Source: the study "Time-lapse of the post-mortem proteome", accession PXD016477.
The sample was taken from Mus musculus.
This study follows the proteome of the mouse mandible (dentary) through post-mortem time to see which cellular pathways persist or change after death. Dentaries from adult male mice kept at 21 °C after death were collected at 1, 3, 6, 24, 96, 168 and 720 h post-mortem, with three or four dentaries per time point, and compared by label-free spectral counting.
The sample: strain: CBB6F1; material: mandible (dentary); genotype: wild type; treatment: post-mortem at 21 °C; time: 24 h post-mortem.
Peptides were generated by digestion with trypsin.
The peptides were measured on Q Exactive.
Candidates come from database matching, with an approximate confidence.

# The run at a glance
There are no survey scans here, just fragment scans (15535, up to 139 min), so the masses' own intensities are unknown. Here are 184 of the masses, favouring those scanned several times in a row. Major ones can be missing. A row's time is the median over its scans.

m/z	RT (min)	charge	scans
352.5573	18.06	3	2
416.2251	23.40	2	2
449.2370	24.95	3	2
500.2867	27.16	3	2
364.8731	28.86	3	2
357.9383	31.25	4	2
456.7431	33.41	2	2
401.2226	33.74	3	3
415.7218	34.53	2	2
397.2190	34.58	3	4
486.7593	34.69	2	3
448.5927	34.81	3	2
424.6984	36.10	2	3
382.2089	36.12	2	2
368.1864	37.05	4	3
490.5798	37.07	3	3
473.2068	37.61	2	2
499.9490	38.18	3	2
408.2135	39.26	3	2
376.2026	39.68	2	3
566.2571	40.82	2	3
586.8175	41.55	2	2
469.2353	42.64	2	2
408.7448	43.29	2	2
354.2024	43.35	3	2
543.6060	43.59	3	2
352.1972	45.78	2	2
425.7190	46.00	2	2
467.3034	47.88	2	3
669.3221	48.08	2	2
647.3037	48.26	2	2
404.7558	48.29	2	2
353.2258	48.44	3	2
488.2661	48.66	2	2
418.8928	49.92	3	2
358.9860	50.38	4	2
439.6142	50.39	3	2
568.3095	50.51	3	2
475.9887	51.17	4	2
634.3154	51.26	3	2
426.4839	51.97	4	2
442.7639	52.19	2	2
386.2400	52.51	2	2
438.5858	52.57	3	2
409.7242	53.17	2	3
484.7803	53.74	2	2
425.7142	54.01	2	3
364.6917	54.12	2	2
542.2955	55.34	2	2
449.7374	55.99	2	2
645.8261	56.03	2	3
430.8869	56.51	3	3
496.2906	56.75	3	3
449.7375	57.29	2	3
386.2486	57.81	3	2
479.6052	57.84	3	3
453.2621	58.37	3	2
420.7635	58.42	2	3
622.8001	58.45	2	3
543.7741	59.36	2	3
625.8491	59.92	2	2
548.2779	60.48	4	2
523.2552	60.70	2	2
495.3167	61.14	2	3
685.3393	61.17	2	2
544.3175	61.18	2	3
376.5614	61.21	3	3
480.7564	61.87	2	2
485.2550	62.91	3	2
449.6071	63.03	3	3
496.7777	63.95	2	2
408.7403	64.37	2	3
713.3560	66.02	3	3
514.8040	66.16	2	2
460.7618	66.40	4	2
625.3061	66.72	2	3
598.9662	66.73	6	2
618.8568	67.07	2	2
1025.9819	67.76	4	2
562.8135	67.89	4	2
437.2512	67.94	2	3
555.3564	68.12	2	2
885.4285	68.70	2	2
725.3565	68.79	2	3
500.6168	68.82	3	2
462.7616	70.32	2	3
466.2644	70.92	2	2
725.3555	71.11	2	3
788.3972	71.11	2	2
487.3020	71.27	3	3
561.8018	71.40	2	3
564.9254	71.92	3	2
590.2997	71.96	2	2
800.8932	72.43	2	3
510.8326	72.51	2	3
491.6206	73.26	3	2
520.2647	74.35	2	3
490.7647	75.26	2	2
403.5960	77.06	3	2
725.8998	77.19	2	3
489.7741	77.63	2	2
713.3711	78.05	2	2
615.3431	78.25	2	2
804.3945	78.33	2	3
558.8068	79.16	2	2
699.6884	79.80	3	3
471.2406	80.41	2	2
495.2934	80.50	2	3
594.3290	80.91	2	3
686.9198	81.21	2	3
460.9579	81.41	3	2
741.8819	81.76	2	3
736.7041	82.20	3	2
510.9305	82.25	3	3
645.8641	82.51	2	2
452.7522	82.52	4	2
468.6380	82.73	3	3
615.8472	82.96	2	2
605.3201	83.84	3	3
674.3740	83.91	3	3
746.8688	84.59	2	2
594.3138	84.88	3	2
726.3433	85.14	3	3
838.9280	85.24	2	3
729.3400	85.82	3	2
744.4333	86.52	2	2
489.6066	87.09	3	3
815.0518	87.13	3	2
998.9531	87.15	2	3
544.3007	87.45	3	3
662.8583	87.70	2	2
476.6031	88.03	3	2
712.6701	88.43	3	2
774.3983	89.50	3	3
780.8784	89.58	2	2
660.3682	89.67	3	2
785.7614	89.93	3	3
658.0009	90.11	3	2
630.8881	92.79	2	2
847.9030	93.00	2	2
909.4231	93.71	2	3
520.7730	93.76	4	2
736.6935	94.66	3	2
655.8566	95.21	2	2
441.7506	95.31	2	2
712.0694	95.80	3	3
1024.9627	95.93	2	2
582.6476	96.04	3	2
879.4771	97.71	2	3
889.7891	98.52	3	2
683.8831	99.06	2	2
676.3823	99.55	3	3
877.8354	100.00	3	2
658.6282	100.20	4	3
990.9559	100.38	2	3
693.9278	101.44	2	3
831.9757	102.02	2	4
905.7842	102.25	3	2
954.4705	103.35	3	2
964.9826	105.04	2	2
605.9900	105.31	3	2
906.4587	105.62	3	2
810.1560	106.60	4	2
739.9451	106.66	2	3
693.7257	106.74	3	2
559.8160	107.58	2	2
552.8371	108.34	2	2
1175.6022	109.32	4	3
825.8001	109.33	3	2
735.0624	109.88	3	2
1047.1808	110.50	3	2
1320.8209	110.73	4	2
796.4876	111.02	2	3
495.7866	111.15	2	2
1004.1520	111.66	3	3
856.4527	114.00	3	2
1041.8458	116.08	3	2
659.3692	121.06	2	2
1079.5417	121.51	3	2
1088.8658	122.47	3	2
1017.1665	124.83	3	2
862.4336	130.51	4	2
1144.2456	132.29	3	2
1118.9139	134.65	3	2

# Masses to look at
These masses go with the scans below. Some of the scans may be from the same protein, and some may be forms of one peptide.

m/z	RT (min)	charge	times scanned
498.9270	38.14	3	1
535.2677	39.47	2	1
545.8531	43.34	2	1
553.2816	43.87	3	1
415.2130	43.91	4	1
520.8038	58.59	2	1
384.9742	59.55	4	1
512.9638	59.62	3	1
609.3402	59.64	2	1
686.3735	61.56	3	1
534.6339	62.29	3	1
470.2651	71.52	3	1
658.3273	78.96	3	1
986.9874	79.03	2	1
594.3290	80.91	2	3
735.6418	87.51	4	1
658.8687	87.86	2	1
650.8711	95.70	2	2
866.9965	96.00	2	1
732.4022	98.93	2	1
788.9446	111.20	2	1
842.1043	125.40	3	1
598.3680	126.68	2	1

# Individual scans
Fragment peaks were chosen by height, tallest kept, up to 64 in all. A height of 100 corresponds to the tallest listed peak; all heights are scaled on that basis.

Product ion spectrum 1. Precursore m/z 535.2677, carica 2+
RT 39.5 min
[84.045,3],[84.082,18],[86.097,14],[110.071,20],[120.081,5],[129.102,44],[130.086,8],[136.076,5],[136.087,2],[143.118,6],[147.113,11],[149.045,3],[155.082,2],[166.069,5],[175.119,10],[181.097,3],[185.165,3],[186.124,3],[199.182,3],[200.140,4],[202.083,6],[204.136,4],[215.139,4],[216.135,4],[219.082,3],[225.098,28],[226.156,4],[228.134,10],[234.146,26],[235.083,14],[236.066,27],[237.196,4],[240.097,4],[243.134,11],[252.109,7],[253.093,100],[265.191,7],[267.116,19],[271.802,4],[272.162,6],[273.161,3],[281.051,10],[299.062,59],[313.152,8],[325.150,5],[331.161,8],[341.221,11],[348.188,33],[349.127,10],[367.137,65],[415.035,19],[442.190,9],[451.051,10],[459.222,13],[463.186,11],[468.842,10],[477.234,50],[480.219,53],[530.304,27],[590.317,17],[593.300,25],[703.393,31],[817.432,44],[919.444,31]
Fragment matches: y1 at 147.113, y2 at 234.146, y3 at 348.188, y4 at 477.234, y5 at 590.317, y6 at 703.393, y7 at 817.432, b2 at 253.093, b3 at 367.137, b4 at 480.219, b5 at 593.300, y1-18 at 129.102, y1-17 at 130.086, y2-18 at 216.135, y3-17 at 331.161, y4-18 at 459.222, b2-18 at 235.083, b3-18 at 349.127, b4-17 at 463.186, a2 at 225.098, NL-28 internal at 200.140, NS internal at 202.083, LE-28 internal at 215.139, NL internal at 228.134, LE internal at 243.134, HN internal at 252.109, NLL internal at 341.221, immonium E-18 at 84.045, immonium K-17 at 84.082, immonium L/I at 86.097, immonium H at 110.071
Rank 1: DHNLLENSK, secure
Source protein: Lumican (Lum, P51885)

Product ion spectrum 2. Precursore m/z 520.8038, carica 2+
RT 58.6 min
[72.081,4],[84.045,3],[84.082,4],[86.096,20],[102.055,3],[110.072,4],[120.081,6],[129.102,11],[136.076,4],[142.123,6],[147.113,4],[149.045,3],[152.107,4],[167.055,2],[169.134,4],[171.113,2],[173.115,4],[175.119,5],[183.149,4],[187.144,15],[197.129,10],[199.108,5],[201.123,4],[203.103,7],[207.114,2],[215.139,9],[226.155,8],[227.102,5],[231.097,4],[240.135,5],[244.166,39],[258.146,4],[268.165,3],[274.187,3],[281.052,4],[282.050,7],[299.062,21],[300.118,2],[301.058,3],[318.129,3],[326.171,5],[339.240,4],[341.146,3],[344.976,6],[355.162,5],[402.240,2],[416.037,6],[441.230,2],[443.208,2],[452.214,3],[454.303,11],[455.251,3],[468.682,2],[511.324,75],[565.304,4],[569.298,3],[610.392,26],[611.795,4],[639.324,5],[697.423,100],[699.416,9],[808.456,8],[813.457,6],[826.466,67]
Fragment matches: y1 at 147.113, y2 at 244.166, y4 at 454.303, y5 at 511.324, y6 at 610.392, y7 at 697.423, y8 at 826.466, b2 at 215.139, y1-18 at 129.102, y2-18 at 226.155, y3-18 at 339.240, y8-18 at 808.456, y9-18^2 at 455.251, b2-18 at 197.129, b3-18 at 326.171, b6-18 at 569.298, a2 at 187.144, TE-28 internal at 203.103, TE internal at 231.097, GPL internal at 268.165, TES-18 internal at 300.118, TES internal at 318.129, immonium V at 72.081, immonium E-18 at 84.045, immonium K-17 at 84.082, immonium L/I at 86.096, immonium E at 102.055
Rank 1: LTESVGPLPK, secure
Source protein: Lumican (Lum, P51885)

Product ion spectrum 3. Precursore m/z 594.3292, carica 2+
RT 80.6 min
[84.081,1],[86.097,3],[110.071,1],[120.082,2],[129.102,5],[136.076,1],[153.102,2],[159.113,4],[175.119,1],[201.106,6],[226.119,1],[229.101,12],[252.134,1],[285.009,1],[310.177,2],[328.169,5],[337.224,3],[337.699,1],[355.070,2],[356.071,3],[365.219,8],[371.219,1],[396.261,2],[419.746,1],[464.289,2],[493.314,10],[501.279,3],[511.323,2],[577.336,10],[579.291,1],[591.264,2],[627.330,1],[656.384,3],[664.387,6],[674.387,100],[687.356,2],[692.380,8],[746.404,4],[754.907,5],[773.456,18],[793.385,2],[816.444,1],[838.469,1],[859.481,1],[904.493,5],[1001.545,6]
Fragment matches: y2 at 310.177, y5 at 577.336, y6 at 674.387, y6^2 at 337.699, y7 at 773.456, y8 at 904.493, y9 at 1001.545, y9^2 at 501.279, a2 at 159.113, PM-28 internal at 201.106, PM internal at 229.101, PPG internal at 252.134, VPM internal at 328.169, PPGI internal at 365.219, PGIK internal at 396.261, PPGIK internal at 493.314, immonium K-17 at 84.081, immonium L/I at 86.097, immonium Y at 136.076
Rank 1: SVPMVPPGIKY, secure
Source protein: Lumican (Lum, P51885)

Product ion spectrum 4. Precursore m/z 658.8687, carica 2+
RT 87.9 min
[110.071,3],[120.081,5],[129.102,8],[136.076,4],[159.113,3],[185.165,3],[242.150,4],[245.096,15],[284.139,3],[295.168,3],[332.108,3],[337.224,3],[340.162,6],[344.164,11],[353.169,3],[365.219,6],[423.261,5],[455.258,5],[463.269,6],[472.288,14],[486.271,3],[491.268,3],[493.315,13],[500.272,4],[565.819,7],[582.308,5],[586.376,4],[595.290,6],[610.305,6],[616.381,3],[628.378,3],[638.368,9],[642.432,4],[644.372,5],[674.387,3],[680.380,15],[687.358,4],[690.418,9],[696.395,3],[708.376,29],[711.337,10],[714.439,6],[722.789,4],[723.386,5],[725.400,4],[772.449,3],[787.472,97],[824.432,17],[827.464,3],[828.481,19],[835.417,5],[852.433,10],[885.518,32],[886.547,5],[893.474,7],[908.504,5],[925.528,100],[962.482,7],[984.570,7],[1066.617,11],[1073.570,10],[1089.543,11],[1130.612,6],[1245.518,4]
Fragment matches: y2 at 295.168, y3 at 423.261, y6 at 690.418, y7 at 787.472, y8 at 886.547, y10^2 at 565.819, a2 at 159.113, VPM[+15.9949] internal at 344.164, PPGI internal at 365.219, PPGIK internal at 493.315, PM[+15.9949]VPPG internal at 595.290, immonium Y at 136.076
Rank 1: SVPM[+15.9949]VPPGIKYL, favoured; or SVP[+15.9949]MVPPGIKYL, outside chance
Source protein: Lumican (Lum, P51885)

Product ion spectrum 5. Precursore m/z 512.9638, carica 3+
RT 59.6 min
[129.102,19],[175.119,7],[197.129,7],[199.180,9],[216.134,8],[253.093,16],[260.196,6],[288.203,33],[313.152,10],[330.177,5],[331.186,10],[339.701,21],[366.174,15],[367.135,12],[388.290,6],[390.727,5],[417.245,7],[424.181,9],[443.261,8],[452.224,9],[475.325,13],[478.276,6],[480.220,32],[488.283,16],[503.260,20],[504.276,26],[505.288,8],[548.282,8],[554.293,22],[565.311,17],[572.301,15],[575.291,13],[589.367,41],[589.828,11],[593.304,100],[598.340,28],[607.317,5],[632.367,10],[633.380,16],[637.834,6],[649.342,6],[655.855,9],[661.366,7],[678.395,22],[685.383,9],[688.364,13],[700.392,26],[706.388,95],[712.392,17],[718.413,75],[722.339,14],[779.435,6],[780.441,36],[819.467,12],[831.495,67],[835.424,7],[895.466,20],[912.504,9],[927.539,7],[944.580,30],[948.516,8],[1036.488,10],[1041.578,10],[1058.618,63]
Fragment matches: y2 at 260.196, y3 at 388.290, y4 at 475.325, y5 at 589.367, y6 at 718.413, y7 at 831.495, y8 at 944.580, y9 at 1058.618, y10^2 at 598.340, y11^2 at 655.855, y12^2 at 712.392, b5 at 593.304, b6 at 706.388, b7 at 819.467, b8 at 948.516, b10^2 at 575.291, y1-18 at 129.102, y6-18 at 700.392, y8-17 at 927.539, y9-17 at 1041.578, y10-17^2 at 589.828, a2 at 199.180, a5 at 565.311, a6 at 678.395, SK internal at 216.134, DH internal at 253.093, NSK internal at 330.177, LDH internal at 366.174, DHN internal at 367.135, NSKI internal at 443.261, HNLL internal at 478.276, LDHN internal at 480.220
Rank 1: ILDHNLLENSKIK, secure
Source protein: Lumican (Lum, P51885)

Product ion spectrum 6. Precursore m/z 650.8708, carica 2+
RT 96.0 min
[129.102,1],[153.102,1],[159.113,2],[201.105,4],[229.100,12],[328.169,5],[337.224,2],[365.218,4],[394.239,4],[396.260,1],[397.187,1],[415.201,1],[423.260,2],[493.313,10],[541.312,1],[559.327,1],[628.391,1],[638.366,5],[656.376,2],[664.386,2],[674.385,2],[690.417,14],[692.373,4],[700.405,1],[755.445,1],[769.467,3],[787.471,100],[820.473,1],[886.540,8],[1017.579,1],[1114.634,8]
Against scan 3, this peptide measures about 113.08 Da heavier. Shifted by that mass, divided by the ion's charge: that scan's y2 to 423.260 (y3 here), y5 to 690.417 (y6 here), y6 to 787.471 (y7 here), y6^2 to 394.239 (y7^2 here), y7 to 886.540 (y8 here).
Fragment matches: y3 at 423.260, y6 at 690.417, y7 at 787.471, y7^2 at 394.239, y8 at 886.540, y9 at 1017.579, y10 at 1114.634, b4 at 415.201, b4-18 at 397.187, a2 at 159.113, PM-28 internal at 201.105, PM internal at 229.100, VPM internal at 328.169, PPGI internal at 365.218, PGIK internal at 396.260, PPGIK internal at 493.313, PGIKY internal at 559.327, PPGIKY internal at 656.376
Rank 1: SVPMVPPGIKYL, secure
Source protein: Lumican (Lum, P51885)

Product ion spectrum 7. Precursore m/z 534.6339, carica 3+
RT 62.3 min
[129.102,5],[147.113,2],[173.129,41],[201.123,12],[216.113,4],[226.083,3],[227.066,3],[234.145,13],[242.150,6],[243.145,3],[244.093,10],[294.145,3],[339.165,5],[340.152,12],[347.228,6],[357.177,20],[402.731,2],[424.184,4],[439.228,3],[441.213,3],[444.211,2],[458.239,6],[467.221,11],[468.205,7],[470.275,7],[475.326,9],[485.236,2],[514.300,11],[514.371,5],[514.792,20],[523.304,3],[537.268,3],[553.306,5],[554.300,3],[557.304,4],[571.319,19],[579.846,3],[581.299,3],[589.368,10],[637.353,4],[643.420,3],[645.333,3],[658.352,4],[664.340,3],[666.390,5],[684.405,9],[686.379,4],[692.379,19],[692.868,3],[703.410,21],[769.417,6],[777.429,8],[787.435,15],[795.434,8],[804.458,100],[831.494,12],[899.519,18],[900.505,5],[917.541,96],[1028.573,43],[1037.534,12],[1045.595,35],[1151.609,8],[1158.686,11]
Fragment matches: y1 at 147.113, y2 at 234.145, y3 at 347.228, y4 at 475.326, y5 at 589.368, y6 at 703.410, y7 at 804.458, y7^2 at 402.731, y8 at 917.541, y9 at 1045.595, y9^2 at 523.304, y10 at 1158.686, y10^2 at 579.846, y11^2 at 637.353, b2 at 201.123, b4 at 444.211, y1-18 at 129.102, y6-17 at 686.379, y7-17 at 787.435, y9-17 at 1028.573, y9-18^2 at 514.300, y9-17^2 at 514.792, y12-18^2 at 692.379, a2 at 173.129, LQ internal at 242.150, NK internal at 243.145, QD internal at 244.093, LQD internal at 357.177, TNNK internal at 458.239, NNKI internal at 470.275, QDLQ internal at 485.236
Rank 1: SLQDLQLTNNKISK, secure
Source protein: Lumican (Lum, P51885)

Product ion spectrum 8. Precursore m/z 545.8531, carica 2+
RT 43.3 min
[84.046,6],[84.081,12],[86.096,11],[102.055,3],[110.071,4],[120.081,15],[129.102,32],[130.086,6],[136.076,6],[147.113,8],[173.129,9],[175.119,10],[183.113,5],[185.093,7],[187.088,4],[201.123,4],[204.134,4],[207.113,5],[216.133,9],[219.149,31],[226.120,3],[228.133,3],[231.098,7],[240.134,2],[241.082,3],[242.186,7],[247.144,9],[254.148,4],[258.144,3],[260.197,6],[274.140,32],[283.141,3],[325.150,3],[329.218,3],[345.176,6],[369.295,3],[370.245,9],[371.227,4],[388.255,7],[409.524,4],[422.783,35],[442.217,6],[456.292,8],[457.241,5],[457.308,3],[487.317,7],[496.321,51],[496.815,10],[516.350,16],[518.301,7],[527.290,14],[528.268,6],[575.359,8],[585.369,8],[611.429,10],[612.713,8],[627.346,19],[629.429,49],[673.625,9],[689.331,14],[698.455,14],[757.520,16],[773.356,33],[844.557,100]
Fragment matches: y1 at 147.113, y2 at 260.197, y3 at 388.255, y4 at 516.350, y5 at 629.429, y6 at 757.520, y7 at 844.557, y7^2 at 422.783, y8^2 at 496.321, b2 at 247.144, b5 at 575.359, y1-18 at 129.102, y1-17 at 130.086, y2-18 at 242.186, y3-18 at 370.245, y3-17 at 371.227, y8-18^2 at 487.317, a2 at 219.149, SK internal at 216.133, SKL internal at 329.218, immonium Q-17 at 84.046, immonium K-17 at 84.081, immonium L/I at 86.096, immonium F at 120.081
Rank 1: VFSKLKQLK, secure
Source protein: Lumican (Lum, P51885)

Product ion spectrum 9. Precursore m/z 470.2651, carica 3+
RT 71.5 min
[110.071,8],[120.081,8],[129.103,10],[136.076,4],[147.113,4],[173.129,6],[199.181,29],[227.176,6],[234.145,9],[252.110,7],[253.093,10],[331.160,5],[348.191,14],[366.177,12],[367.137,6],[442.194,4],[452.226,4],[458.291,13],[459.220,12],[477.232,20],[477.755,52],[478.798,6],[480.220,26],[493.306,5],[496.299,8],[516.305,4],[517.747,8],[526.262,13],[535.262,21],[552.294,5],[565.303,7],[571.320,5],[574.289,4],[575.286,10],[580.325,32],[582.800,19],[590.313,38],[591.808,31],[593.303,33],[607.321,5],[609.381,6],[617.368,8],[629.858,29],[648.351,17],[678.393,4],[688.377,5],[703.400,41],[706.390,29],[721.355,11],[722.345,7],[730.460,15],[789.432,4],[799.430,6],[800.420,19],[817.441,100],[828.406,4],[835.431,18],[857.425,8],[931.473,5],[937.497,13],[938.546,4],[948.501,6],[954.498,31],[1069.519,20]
Relative to scan 1, this peptide measures about 339.25 Da heavier. Shared peaks include that scan's y1, y2, y3, y4, y5, y6 and y7. Shifted by that mass: scan 1's b3 to 706.390 (b6 here).
Fragment matches: y1 at 147.113, y2 at 234.145, y3 at 348.191, y4 at 477.232, y5 at 590.313, y6 at 703.400, y7 at 817.441, y8 at 954.498, y8^2 at 477.755, y9 at 1069.519, y9^2 at 535.262, y10^2 at 591.808, y11^2 at 648.351, b2 at 227.176, b6 at 706.390, y1-18 at 129.103, y3-17 at 331.160, y4-18 at 459.220, y7-18 at 799.430, y7-17 at 800.420, y9-18^2 at 526.262, y10-18^2 at 582.800, b6-18 at 688.377, a2 at 199.181, a6 at 678.393, HN internal at 252.110, DH internal at 253.093, LDH internal at 366.177, DHN internal at 367.137, LDHN internal at 480.220, immonium H at 110.071
Rank 1: LILDHNLLENSK, secure
Source protein: Lumican (Lum, P51885)

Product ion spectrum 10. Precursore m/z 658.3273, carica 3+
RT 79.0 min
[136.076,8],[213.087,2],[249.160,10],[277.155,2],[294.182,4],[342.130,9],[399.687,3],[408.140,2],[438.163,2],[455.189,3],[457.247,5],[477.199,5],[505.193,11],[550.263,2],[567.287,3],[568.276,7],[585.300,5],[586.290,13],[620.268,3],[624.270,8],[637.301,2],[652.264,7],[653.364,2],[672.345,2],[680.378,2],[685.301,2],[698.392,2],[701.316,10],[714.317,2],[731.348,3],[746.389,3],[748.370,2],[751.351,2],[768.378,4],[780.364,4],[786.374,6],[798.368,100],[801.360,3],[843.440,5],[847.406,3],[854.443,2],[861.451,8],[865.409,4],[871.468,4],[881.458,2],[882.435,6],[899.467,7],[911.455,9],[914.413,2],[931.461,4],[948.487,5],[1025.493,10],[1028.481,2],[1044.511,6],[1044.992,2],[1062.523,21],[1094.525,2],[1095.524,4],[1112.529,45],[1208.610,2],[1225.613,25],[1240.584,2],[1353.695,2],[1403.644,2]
Fragment matches: y2 at 294.182, y3 at 457.247, y4 at 586.290, y5 at 701.316, y6 at 798.368, y6^2 at 399.687, y7 at 911.455, y8 at 1025.493, y9 at 1112.529, y10 at 1225.613, b2 at 277.155, b5 at 620.268, b6 at 748.370, b7 at 861.451, b8 at 948.487, b9 at 1062.523, y4-18 at 568.276, y6-18 at 780.364, y9-18 at 1094.525, b7-18 at 843.440, b8-17 at 931.461, b9-18 at 1044.511, a2 at 249.160, PD internal at 213.087, PDE internal at 342.130, DEY internal at 408.140, PDEY internal at 505.193, PDEYF internal at 652.264, immonium Y at 136.076
Rank 1: YLDNNKISNIPDEYFK, secure
Source protein: Lumican (Lum, P51885)

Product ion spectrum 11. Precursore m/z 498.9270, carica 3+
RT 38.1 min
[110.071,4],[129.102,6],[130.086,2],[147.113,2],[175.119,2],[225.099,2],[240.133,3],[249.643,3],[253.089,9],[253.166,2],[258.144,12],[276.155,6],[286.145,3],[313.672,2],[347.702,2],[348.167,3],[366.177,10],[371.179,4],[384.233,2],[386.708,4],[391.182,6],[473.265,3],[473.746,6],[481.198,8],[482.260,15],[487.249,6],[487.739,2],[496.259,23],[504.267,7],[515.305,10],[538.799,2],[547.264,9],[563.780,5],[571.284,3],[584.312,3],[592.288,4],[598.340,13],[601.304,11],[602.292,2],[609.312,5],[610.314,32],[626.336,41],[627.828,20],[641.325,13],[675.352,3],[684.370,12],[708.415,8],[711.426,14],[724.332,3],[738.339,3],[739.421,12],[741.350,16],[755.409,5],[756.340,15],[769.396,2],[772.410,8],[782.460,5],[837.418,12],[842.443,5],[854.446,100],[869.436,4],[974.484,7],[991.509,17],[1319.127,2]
Fragment matches: y1 at 147.113, y2 at 276.155, y3 at 391.182, y4 at 504.267, y5 at 641.325, y7 at 869.436, b3 at 384.233, b4^2 at 249.643, b5 at 626.336, b5^2 at 313.672, b6 at 739.421, b7 at 854.446, b8 at 991.509, b8^2 at 496.259, b10^2 at 610.314, y1-18 at 129.102, y1-17 at 130.086, y2-18 at 258.144, y6-18 at 738.339, y9-18^2 at 547.264, b2-17 at 253.166, b5-17 at 609.312, b7-17 at 837.418, b8-17 at 974.484, b8-17^2 at 487.739, b10-18^2 at 601.304, a5 at 598.340, a6 at 711.426, IDH internal at 366.177, immonium H at 110.071
Rank 1: LRNNQIDHIDEK, secure
Source protein: Lumican (Lum, P51885)

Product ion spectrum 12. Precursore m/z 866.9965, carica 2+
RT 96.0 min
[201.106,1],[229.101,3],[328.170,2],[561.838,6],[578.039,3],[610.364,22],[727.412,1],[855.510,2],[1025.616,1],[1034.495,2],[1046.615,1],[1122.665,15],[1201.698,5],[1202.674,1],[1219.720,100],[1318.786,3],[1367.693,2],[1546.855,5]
Against scan 6, this peptide measures about 432.25 Da heavier. Moved by the same mass, divided by the ion's charge: scan 6's y3 to 855.510 (y6 here), y6 to 1122.665 (y9 here), y7 to 1219.720 (y10 here), y7^2 to 610.364 (y10^2 here), y8 to 1318.786 (y11 here).
Fragment matches: y5 at 727.412, y6 at 855.510, y8 at 1025.616, y9 at 1122.665, y9^2 at 561.838, y10 at 1219.720, y10^2 at 610.364, y11 at 1318.786, PM-28 internal at 201.106, PM internal at 229.101, VPM internal at 328.170
Rank 1: SVPMVPPGIKYLYLR, secure
Source protein: Lumican (Lum, P51885)

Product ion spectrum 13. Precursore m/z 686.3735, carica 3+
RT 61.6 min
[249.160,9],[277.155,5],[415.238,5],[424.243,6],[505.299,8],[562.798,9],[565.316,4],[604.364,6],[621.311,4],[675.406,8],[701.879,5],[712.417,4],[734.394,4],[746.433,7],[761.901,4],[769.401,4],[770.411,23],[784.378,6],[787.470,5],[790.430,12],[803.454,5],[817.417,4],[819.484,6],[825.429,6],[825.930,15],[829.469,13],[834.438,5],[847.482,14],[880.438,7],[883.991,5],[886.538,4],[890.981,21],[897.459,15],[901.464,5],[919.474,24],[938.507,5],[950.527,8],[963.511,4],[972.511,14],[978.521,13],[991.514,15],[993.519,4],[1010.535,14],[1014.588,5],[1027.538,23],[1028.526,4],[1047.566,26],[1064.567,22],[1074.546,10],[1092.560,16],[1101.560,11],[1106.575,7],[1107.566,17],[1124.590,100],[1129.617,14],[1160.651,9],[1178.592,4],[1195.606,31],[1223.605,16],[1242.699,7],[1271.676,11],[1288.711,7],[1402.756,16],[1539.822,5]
Fragment matches: y5 at 505.299, y6 at 604.364, y7 at 675.406, y8 at 790.430, y9 at 919.474, y10 at 1047.566, y11 at 1160.651, y12 at 1288.711, y13 at 1402.756, y13^2 at 701.879, y14 at 1539.822, y14^2 at 770.411, y15^2 at 834.438, y16^2 at 890.981, y17^2 at 972.511, b2 at 277.155, b6 at 769.401, b7 at 897.459, b8 at 1010.535, y9-18 at 901.464, y12-17 at 1271.676, y14-17^2 at 761.901, y15-18^2 at 825.429, y15-17^2 at 825.930, y17-18^2 at 963.511, b7-17 at 880.438, b8-17 at 993.519, a2 at 249.160
Rank 1: IYLQHNQLKEDAVSASLK, secure
Source protein: Lumican (Lum, P51885)

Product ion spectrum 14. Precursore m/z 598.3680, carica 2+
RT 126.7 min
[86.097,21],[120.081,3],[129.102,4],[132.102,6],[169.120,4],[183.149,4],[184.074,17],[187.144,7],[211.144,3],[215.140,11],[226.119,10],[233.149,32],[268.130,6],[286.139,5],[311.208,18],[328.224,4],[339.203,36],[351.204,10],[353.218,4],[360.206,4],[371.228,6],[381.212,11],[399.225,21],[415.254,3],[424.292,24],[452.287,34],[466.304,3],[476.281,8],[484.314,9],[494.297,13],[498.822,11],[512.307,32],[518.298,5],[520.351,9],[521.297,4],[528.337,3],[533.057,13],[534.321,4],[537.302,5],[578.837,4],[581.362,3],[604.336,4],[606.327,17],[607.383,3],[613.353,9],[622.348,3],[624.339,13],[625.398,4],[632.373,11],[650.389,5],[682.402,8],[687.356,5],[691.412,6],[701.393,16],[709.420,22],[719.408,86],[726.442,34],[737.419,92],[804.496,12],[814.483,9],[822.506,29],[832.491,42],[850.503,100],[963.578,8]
Fragment matches: y1 at 132.102, y2 at 233.149, b2 at 211.144, b4 at 339.203, b5 at 452.287, b7 at 650.389, b8 at 737.419, b9 at 850.503, y2-18 at 215.140, y3-18 at 328.224, y5-18 at 528.337, y7-18 at 726.442, b7-18 at 632.373, b8-18 at 719.408, b9-18 at 832.491, a2 at 183.149, a4 at 311.208, a5 at 424.292, a8 at 709.420, a9 at 822.506, PAG internal at 226.119, PTS-18 internal at 268.130, PTS internal at 286.139, LPTS internal at 399.225, TSLL internal at 415.254, PTSLL internal at 512.307, PAGLPT internal at 537.302, PTSLLT internal at 613.353, immonium L/I at 86.097
Rank 1: LPAGLPTSLLTL, secure
Source protein: Lumican (Lum, P51885)

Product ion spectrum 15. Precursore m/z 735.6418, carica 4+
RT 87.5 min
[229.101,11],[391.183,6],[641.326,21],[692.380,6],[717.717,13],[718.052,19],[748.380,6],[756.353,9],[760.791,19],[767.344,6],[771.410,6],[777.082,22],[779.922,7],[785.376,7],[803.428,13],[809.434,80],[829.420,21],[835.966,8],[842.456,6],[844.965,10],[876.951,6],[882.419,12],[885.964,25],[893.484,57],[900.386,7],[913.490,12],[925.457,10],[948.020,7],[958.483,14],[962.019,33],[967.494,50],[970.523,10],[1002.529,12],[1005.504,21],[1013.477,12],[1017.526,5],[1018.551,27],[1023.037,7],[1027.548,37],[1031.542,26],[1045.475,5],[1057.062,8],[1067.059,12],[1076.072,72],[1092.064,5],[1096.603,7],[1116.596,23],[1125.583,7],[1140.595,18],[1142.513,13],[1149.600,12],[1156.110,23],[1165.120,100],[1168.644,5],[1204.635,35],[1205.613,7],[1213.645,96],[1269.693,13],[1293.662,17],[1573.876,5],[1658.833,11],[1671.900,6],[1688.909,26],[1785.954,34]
Fragment matches: y3 at 391.183, y5 at 641.326, y6 at 756.353, y13^2 at 829.420, y14^2 at 885.964, y15^2 at 967.494, y16^2 at 1031.542, y18^2 at 1116.596, y19^2 at 1165.120, y19^3 at 777.082, y20^2 at 1213.645, y20^3 at 809.434, y21^3 at 842.456, y14-18^2 at 876.951, y15-18^2 at 958.483, y16-17^2 at 1023.037, y19-18^2 at 1156.110, y20-18^2 at 1204.635, b18-17^2 at 1027.548, PM internal at 229.101
Rank 1: SVPMVPPGIKYLYLRNNQIDHIDEK, probable
Source protein: Lumican (Lum, P51885)

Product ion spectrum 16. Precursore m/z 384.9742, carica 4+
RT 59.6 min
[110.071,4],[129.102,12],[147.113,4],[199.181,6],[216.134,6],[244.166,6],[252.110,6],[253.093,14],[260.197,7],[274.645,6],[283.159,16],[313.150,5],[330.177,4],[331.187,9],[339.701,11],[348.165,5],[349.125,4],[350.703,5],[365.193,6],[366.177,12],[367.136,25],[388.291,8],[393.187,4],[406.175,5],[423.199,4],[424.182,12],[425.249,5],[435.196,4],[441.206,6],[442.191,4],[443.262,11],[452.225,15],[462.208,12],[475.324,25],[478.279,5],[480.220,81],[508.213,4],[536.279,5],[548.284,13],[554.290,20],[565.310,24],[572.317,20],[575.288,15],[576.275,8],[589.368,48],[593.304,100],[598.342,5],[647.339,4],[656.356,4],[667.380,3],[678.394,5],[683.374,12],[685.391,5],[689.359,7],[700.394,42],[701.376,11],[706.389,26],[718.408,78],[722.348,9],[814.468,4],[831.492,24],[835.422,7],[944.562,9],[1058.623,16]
The same neutral mass as scan 5, at another charge and at about the same time. Recurring here: scan 5's y2, y3, y4, y5, y6, y7, y9 and y10^2.
Fragment matches: y1 at 147.113, y2 at 260.197, y3 at 388.291, y4 at 475.324, y5 at 589.368, y6 at 718.408, y7 at 831.492, y9 at 1058.623, y10^2 at 598.342, b5 at 593.304, b6 at 706.389, y1-18 at 129.102, y6-18 at 700.394, y6-17 at 701.376, y6-18^2 at 350.703, y7-17 at 814.468, y11-17^2 at 647.339, b5-17 at 576.275, b6-17 at 689.359, a2 at 199.181, a5 at 565.310, a6 at 678.394, SK internal at 216.134, HN internal at 252.110, DH internal at 253.093, NSK internal at 330.177, HNL internal at 365.193, LDH internal at 366.177, DHN internal at 367.136, NSKI internal at 443.262, HNLL internal at 478.279, LDHN internal at 480.220, immonium H at 110.071
Rank 1: ILDHNLLENSKIK, secure
Source protein: Lumican (Lum, P51885)

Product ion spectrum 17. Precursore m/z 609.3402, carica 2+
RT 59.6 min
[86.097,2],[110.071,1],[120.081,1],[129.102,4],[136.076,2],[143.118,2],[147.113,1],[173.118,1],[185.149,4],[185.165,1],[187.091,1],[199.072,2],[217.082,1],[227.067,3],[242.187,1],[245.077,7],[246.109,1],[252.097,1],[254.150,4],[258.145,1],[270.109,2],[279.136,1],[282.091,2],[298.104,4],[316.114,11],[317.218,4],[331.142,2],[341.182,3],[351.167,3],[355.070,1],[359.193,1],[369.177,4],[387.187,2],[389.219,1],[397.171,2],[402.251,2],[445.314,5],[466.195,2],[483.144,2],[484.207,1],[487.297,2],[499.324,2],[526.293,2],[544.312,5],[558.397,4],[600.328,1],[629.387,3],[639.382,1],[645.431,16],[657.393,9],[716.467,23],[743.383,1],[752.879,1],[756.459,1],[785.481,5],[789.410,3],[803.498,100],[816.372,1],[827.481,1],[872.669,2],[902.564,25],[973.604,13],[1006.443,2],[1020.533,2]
Fragment matches: y1 at 147.113, y3 at 317.218, y4 at 445.314, y5 at 558.397, y6 at 645.431, y7 at 716.467, y8 at 803.498, y8^2 at 402.251, y9 at 902.564, y10 at 973.604, b2 at 245.077, b3 at 316.114, y1-18 at 129.102, y2-18 at 242.187, y8-18 at 785.481, b2-18 at 227.067, b3-18 at 298.104, b4-18 at 397.171, b5-18 at 484.207, a2 at 217.082, precursor-18^2 at 600.328, SAS internal at 246.109, AVS internal at 258.145, SASL internal at 359.193, immonium L/I at 86.097
Rank 1: EDAVSASLKGLK, secure
Source protein: Lumican (Lum, P51885)

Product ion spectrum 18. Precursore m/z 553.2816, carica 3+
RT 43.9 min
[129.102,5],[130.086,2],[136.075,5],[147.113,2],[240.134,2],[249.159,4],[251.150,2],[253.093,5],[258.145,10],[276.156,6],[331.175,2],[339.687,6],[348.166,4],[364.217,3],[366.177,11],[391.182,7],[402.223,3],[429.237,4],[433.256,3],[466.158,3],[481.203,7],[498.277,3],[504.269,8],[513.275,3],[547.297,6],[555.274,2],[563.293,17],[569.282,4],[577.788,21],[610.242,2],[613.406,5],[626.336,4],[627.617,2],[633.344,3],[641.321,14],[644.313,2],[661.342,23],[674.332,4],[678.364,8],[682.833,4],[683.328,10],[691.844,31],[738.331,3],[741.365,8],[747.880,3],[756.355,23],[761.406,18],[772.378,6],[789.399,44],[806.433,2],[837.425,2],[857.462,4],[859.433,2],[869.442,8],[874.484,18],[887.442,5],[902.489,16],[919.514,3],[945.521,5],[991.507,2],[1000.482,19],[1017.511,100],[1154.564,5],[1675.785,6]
Compared with scan 11, the neutral mass is about 163.06 Da heavier. Recurring here: that scan's y1, y2, y3, y4, y5 and y7. Moved by the same mass, divided by the ion's charge: that scan's b3 to 547.297 (b4 here), b4^2 to 331.175 (b5^2 here), b5 to 789.399 (b6 here), b6 to 902.489 (b7 here), b7 to 1017.511 (b8 here).
Fragment matches: y1 at 147.113, y2 at 276.156, y3 at 391.182, y4 at 504.269, y5 at 641.321, y6 at 756.355, y7 at 869.442, y12^2 at 747.880, b3 at 433.256, b4 at 547.297, b5 at 661.342, b5^2 at 331.175, b6 at 789.399, b7 at 902.489, b8 at 1017.511, b9 at 1154.564, b9^2 at 577.788, b11^2 at 691.844, y1-18 at 129.102, y1-17 at 130.086, y2-18 at 258.145, y6-18 at 738.331, b5-17 at 644.313, b6-17 at 772.378, b8-17 at 1000.482, b9-17^2 at 569.282, b11-18^2 at 682.833, b11-17^2 at 683.328, a2 at 249.159, a5 at 633.344, a6 at 761.406, a7 at 874.484, HI internal at 251.150, DH internal at 253.093, IDH internal at 366.177, DHID internal at 481.203, LRNN internal at 498.277, immonium Y at 136.075
Rank 1: YLRNNQIDHIDEK, secure
Source protein: Lumican (Lum, P51885)

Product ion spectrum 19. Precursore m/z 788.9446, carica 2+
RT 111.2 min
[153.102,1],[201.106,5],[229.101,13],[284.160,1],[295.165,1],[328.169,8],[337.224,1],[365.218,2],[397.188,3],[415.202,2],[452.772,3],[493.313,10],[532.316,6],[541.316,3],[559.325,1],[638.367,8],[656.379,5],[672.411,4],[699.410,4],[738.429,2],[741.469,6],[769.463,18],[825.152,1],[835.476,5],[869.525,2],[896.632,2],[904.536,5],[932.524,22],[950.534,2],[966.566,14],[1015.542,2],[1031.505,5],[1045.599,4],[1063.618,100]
Against scan 12, this peptide measures about 156.10 Da lighter. Shifted by that mass, divided by the ion's charge: scan 12's y6 to 699.410 (y5 here), y8 to 869.525 (y7 here), y9 to 966.566 (y8 here), y10 to 1063.618 (y9 here), y10^2 to 532.316 (y9^2 here).
Fragment matches: y2 at 295.165, y5 at 699.410, y7 at 869.525, y8 at 966.566, y9 at 1063.618, y9^2 at 532.316, b3 at 284.160, b4 at 415.202, b4-18 at 397.188, PM-28 internal at 201.106, PM internal at 229.101, VPM internal at 328.169, PPGI internal at 365.218, PPGIK internal at 493.313, PGIKY internal at 559.325, PPGIKY internal at 656.379, PGIKYL internal at 672.411
Rank 1: SVPMVPPGIKYLYL, secure
Source protein: Lumican (Lum, P51885)

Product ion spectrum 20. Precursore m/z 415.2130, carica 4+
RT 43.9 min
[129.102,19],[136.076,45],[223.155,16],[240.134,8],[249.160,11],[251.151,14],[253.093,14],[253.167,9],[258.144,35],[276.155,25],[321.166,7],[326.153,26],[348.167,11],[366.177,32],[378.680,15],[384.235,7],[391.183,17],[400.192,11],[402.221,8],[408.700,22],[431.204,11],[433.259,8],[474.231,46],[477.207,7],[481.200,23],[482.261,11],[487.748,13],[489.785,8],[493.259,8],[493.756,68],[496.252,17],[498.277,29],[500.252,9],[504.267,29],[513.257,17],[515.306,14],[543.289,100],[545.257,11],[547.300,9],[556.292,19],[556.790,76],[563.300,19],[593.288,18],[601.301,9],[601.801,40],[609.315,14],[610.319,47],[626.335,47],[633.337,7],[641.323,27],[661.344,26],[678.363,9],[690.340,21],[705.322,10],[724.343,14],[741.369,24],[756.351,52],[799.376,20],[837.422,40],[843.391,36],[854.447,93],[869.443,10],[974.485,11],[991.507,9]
The same neutral mass as scan 18, in a different charge state and at about the same time. The peaks in common include scan 18's b4, b5, y2, y3, y4, y5, y6 and y7.
Fragment matches: y2 at 276.155, y3 at 391.183, y4 at 504.267, y5 at 641.323, y5^2 at 321.166, y6 at 756.351, y6^2 at 378.680, y7 at 869.443, b3 at 433.259, b4 at 547.300, b5 at 661.344, y1-18 at 129.102, y2-18 at 258.144, b8-18^2 at 500.252, a2 at 249.160, IDH internal at 366.177, LRN internal at 384.235, LRNN internal at 498.277, RNNQ internal at 513.257, immonium Y at 136.076
Rank 1: YLRNNQIDHIDEK, secure
Source protein: Lumican (Lum, P51885)

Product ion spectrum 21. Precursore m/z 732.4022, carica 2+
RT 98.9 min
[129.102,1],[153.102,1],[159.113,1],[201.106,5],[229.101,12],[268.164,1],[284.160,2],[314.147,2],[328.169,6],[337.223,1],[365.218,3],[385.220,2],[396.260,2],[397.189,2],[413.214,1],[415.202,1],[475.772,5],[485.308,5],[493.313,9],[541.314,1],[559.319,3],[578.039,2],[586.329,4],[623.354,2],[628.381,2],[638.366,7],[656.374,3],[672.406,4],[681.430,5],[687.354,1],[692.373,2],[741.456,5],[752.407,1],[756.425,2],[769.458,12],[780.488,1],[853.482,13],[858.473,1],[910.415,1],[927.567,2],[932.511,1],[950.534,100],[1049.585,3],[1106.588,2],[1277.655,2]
Against scan 19, this peptide measures about 113.08 Da lighter. The peaks in common include scan 19's b3 and b4. Shifted by that mass, divided by the ion's charge: scan 19's y5 to 586.329 (y4 here), y7 to 756.425 (y6 here), y8 to 853.482 (y7 here), y9 to 950.534 (y8 here), y9^2 to 475.772 (y8^2 here).
Fragment matches: y4 at 586.329, y6 at 756.425, y7 at 853.482, y8 at 950.534, y8^2 at 475.772, y9 at 1049.585, b3 at 284.160, b4 at 415.202, b4-18 at 397.189, a2 at 159.113, PM-28 internal at 201.106, PM internal at 229.101, PGI internal at 268.164, VPM internal at 328.169, PPGI internal at 365.218, PGIK internal at 396.260, PPGIK internal at 493.313, PPGIKY internal at 656.374, PGIKYL internal at 672.406
Rank 1: SVPMVPPGIKYLY, secure
Source protein: Lumican (Lum, P51885)

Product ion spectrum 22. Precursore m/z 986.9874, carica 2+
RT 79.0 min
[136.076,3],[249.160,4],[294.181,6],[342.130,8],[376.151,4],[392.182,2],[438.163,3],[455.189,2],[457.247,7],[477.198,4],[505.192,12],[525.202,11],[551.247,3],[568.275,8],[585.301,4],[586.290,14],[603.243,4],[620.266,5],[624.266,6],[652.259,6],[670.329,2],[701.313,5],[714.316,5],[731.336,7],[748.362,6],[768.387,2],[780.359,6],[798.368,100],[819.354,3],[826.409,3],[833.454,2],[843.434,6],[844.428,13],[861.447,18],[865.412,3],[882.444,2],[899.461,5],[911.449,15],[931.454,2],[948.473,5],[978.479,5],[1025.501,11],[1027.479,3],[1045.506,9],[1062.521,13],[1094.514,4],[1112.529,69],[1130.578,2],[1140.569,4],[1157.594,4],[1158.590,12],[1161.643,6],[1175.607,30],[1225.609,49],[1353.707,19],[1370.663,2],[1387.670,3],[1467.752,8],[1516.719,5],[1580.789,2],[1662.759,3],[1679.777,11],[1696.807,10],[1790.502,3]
The same neutral mass as scan 10, in a different charge state and at about the same time. Shared peaks include scan 10's y3, y4, y5, y6, y7, y8, y9 and y10.
Fragment matches: y2 at 294.181, y3 at 457.247, y4 at 586.290, y5 at 701.313, y6 at 798.368, y7 at 911.449, y8 at 1025.501, y9 at 1112.529, y10 at 1225.609, y11 at 1353.707, y12 at 1467.752, y14 at 1696.807, b3 at 392.182, b5 at 620.266, b6 at 748.362, b7 at 861.447, b8 at 948.473, b9 at 1062.521, b10 at 1175.607, b12 at 1387.670, b13 at 1516.719, b14 at 1679.777, y4-18 at 568.275, y6-18 at 780.359, y9-18 at 1094.514, b5-17 at 603.243, b6-17 at 731.336, b7-18 at 843.434, b7-17 at 844.428, b8-17 at 931.454, b9-17 at 1045.506, b10-18 at 1157.594, b10-17 at 1158.590, b12-17 at 1370.663, b14-17 at 1662.759, a2 at 249.160, a7 at 833.454, precursor-17^2 at 978.479, PDE internal at 342.130, PDEY internal at 505.192, PDEYF internal at 652.259, immonium Y at 136.076
Rank 1: YLDNNKISNIPDEYFK, secure
Source protein: Lumican (Lum, P51885)

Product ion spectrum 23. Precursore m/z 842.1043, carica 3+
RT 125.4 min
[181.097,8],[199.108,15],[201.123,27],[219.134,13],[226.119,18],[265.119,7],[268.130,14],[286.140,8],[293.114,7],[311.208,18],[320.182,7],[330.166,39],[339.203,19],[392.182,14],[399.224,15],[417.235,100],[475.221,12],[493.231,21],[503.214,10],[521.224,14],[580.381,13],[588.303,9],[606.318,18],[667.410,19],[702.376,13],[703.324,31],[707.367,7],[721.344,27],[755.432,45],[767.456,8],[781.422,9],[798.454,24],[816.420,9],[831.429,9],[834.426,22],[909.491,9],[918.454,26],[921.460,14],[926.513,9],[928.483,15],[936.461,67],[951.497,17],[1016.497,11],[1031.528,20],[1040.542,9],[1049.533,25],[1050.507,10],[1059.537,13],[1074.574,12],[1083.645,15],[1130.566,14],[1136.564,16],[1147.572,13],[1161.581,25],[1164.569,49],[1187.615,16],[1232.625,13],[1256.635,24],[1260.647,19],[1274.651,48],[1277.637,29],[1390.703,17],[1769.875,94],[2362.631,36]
Fragment matches: y2 at 219.134, y3 at 320.182, y4 at 417.235, y8 at 755.432, y11 at 1083.645, b2 at 201.123, b3 at 330.166, b4 at 493.231, b5 at 606.318, b6 at 721.344, b7 at 834.426, b8 at 921.460, b15 at 1769.875, y4-18 at 399.224, y18-17^2 at 951.497, b4-18 at 475.221, b5-18 at 588.303, b6-18 at 703.324, b7-18 at 816.420, b9-18 at 1050.507, b10-18 at 1164.569, PT-18 internal at 181.097, PT internal at 199.108, PAG internal at 226.119, EY-28 internal at 265.119, PTS-18 internal at 268.130, PTS internal at 286.140, EY internal at 293.114, LPAG internal at 339.203, YLD internal at 392.182, EYLD internal at 521.224
Rank 1: SLEYLDLSFNQMSKLPAGLPTSL, secure
Source protein: Lumican (Lum, P51885)

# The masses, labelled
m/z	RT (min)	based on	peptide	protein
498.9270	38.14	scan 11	LRNNQIDHIDEK	Lum
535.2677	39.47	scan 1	DHNLLENSK	Lum
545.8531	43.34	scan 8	VFSKLKQLK	Lum
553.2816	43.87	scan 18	YLRNNQIDHIDEK	Lum
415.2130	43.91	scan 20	YLRNNQIDHIDEK	Lum
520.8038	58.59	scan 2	LTESVGPLPK	Lum
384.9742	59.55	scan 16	ILDHNLLENSKIK	Lum
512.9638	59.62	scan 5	ILDHNLLENSKIK	Lum
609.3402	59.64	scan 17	EDAVSASLKGLK	Lum
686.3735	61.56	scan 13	IYLQHNQLKEDAVSASLK	Lum
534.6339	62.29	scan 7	SLQDLQLTNNKISK	Lum
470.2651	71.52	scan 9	LILDHNLLENSK	Lum
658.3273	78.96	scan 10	YLDNNKISNIPDEYFK	Lum
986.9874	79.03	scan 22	YLDNNKISNIPDEYFK	Lum
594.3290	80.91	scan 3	SVPMVPPGIKY	Lum
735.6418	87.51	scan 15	SVPMVPPGIKYLYLRNNQIDHIDEK	Lum
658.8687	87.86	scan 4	SVPM[+15.9949]VPPGIKYL (site uncertain)	Lum
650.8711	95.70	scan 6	SVPMVPPGIKYL	Lum
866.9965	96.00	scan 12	SVPMVPPGIKYLYLR	Lum
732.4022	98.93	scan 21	SVPMVPPGIKYLY	Lum
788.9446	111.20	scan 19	SVPMVPPGIKYLYL	Lum
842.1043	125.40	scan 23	SLEYLDLSFNQMSKLPAGLPTSL	Lum
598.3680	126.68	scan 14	LPAGLPTSLLTL	Lum

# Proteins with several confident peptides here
- Scans 1, 2, 3, 4, 5, 6, 7, 8, 9, 10, 11, 12, 13, 14, 15, 16, 17, 18, 19, 20, 21, 22 and 23: 19 peptides of Lumican (Lum, P51885). These scans cover residues 60-84, 95-108, 111-119, 128-151 and 164-226 of its 338 residues.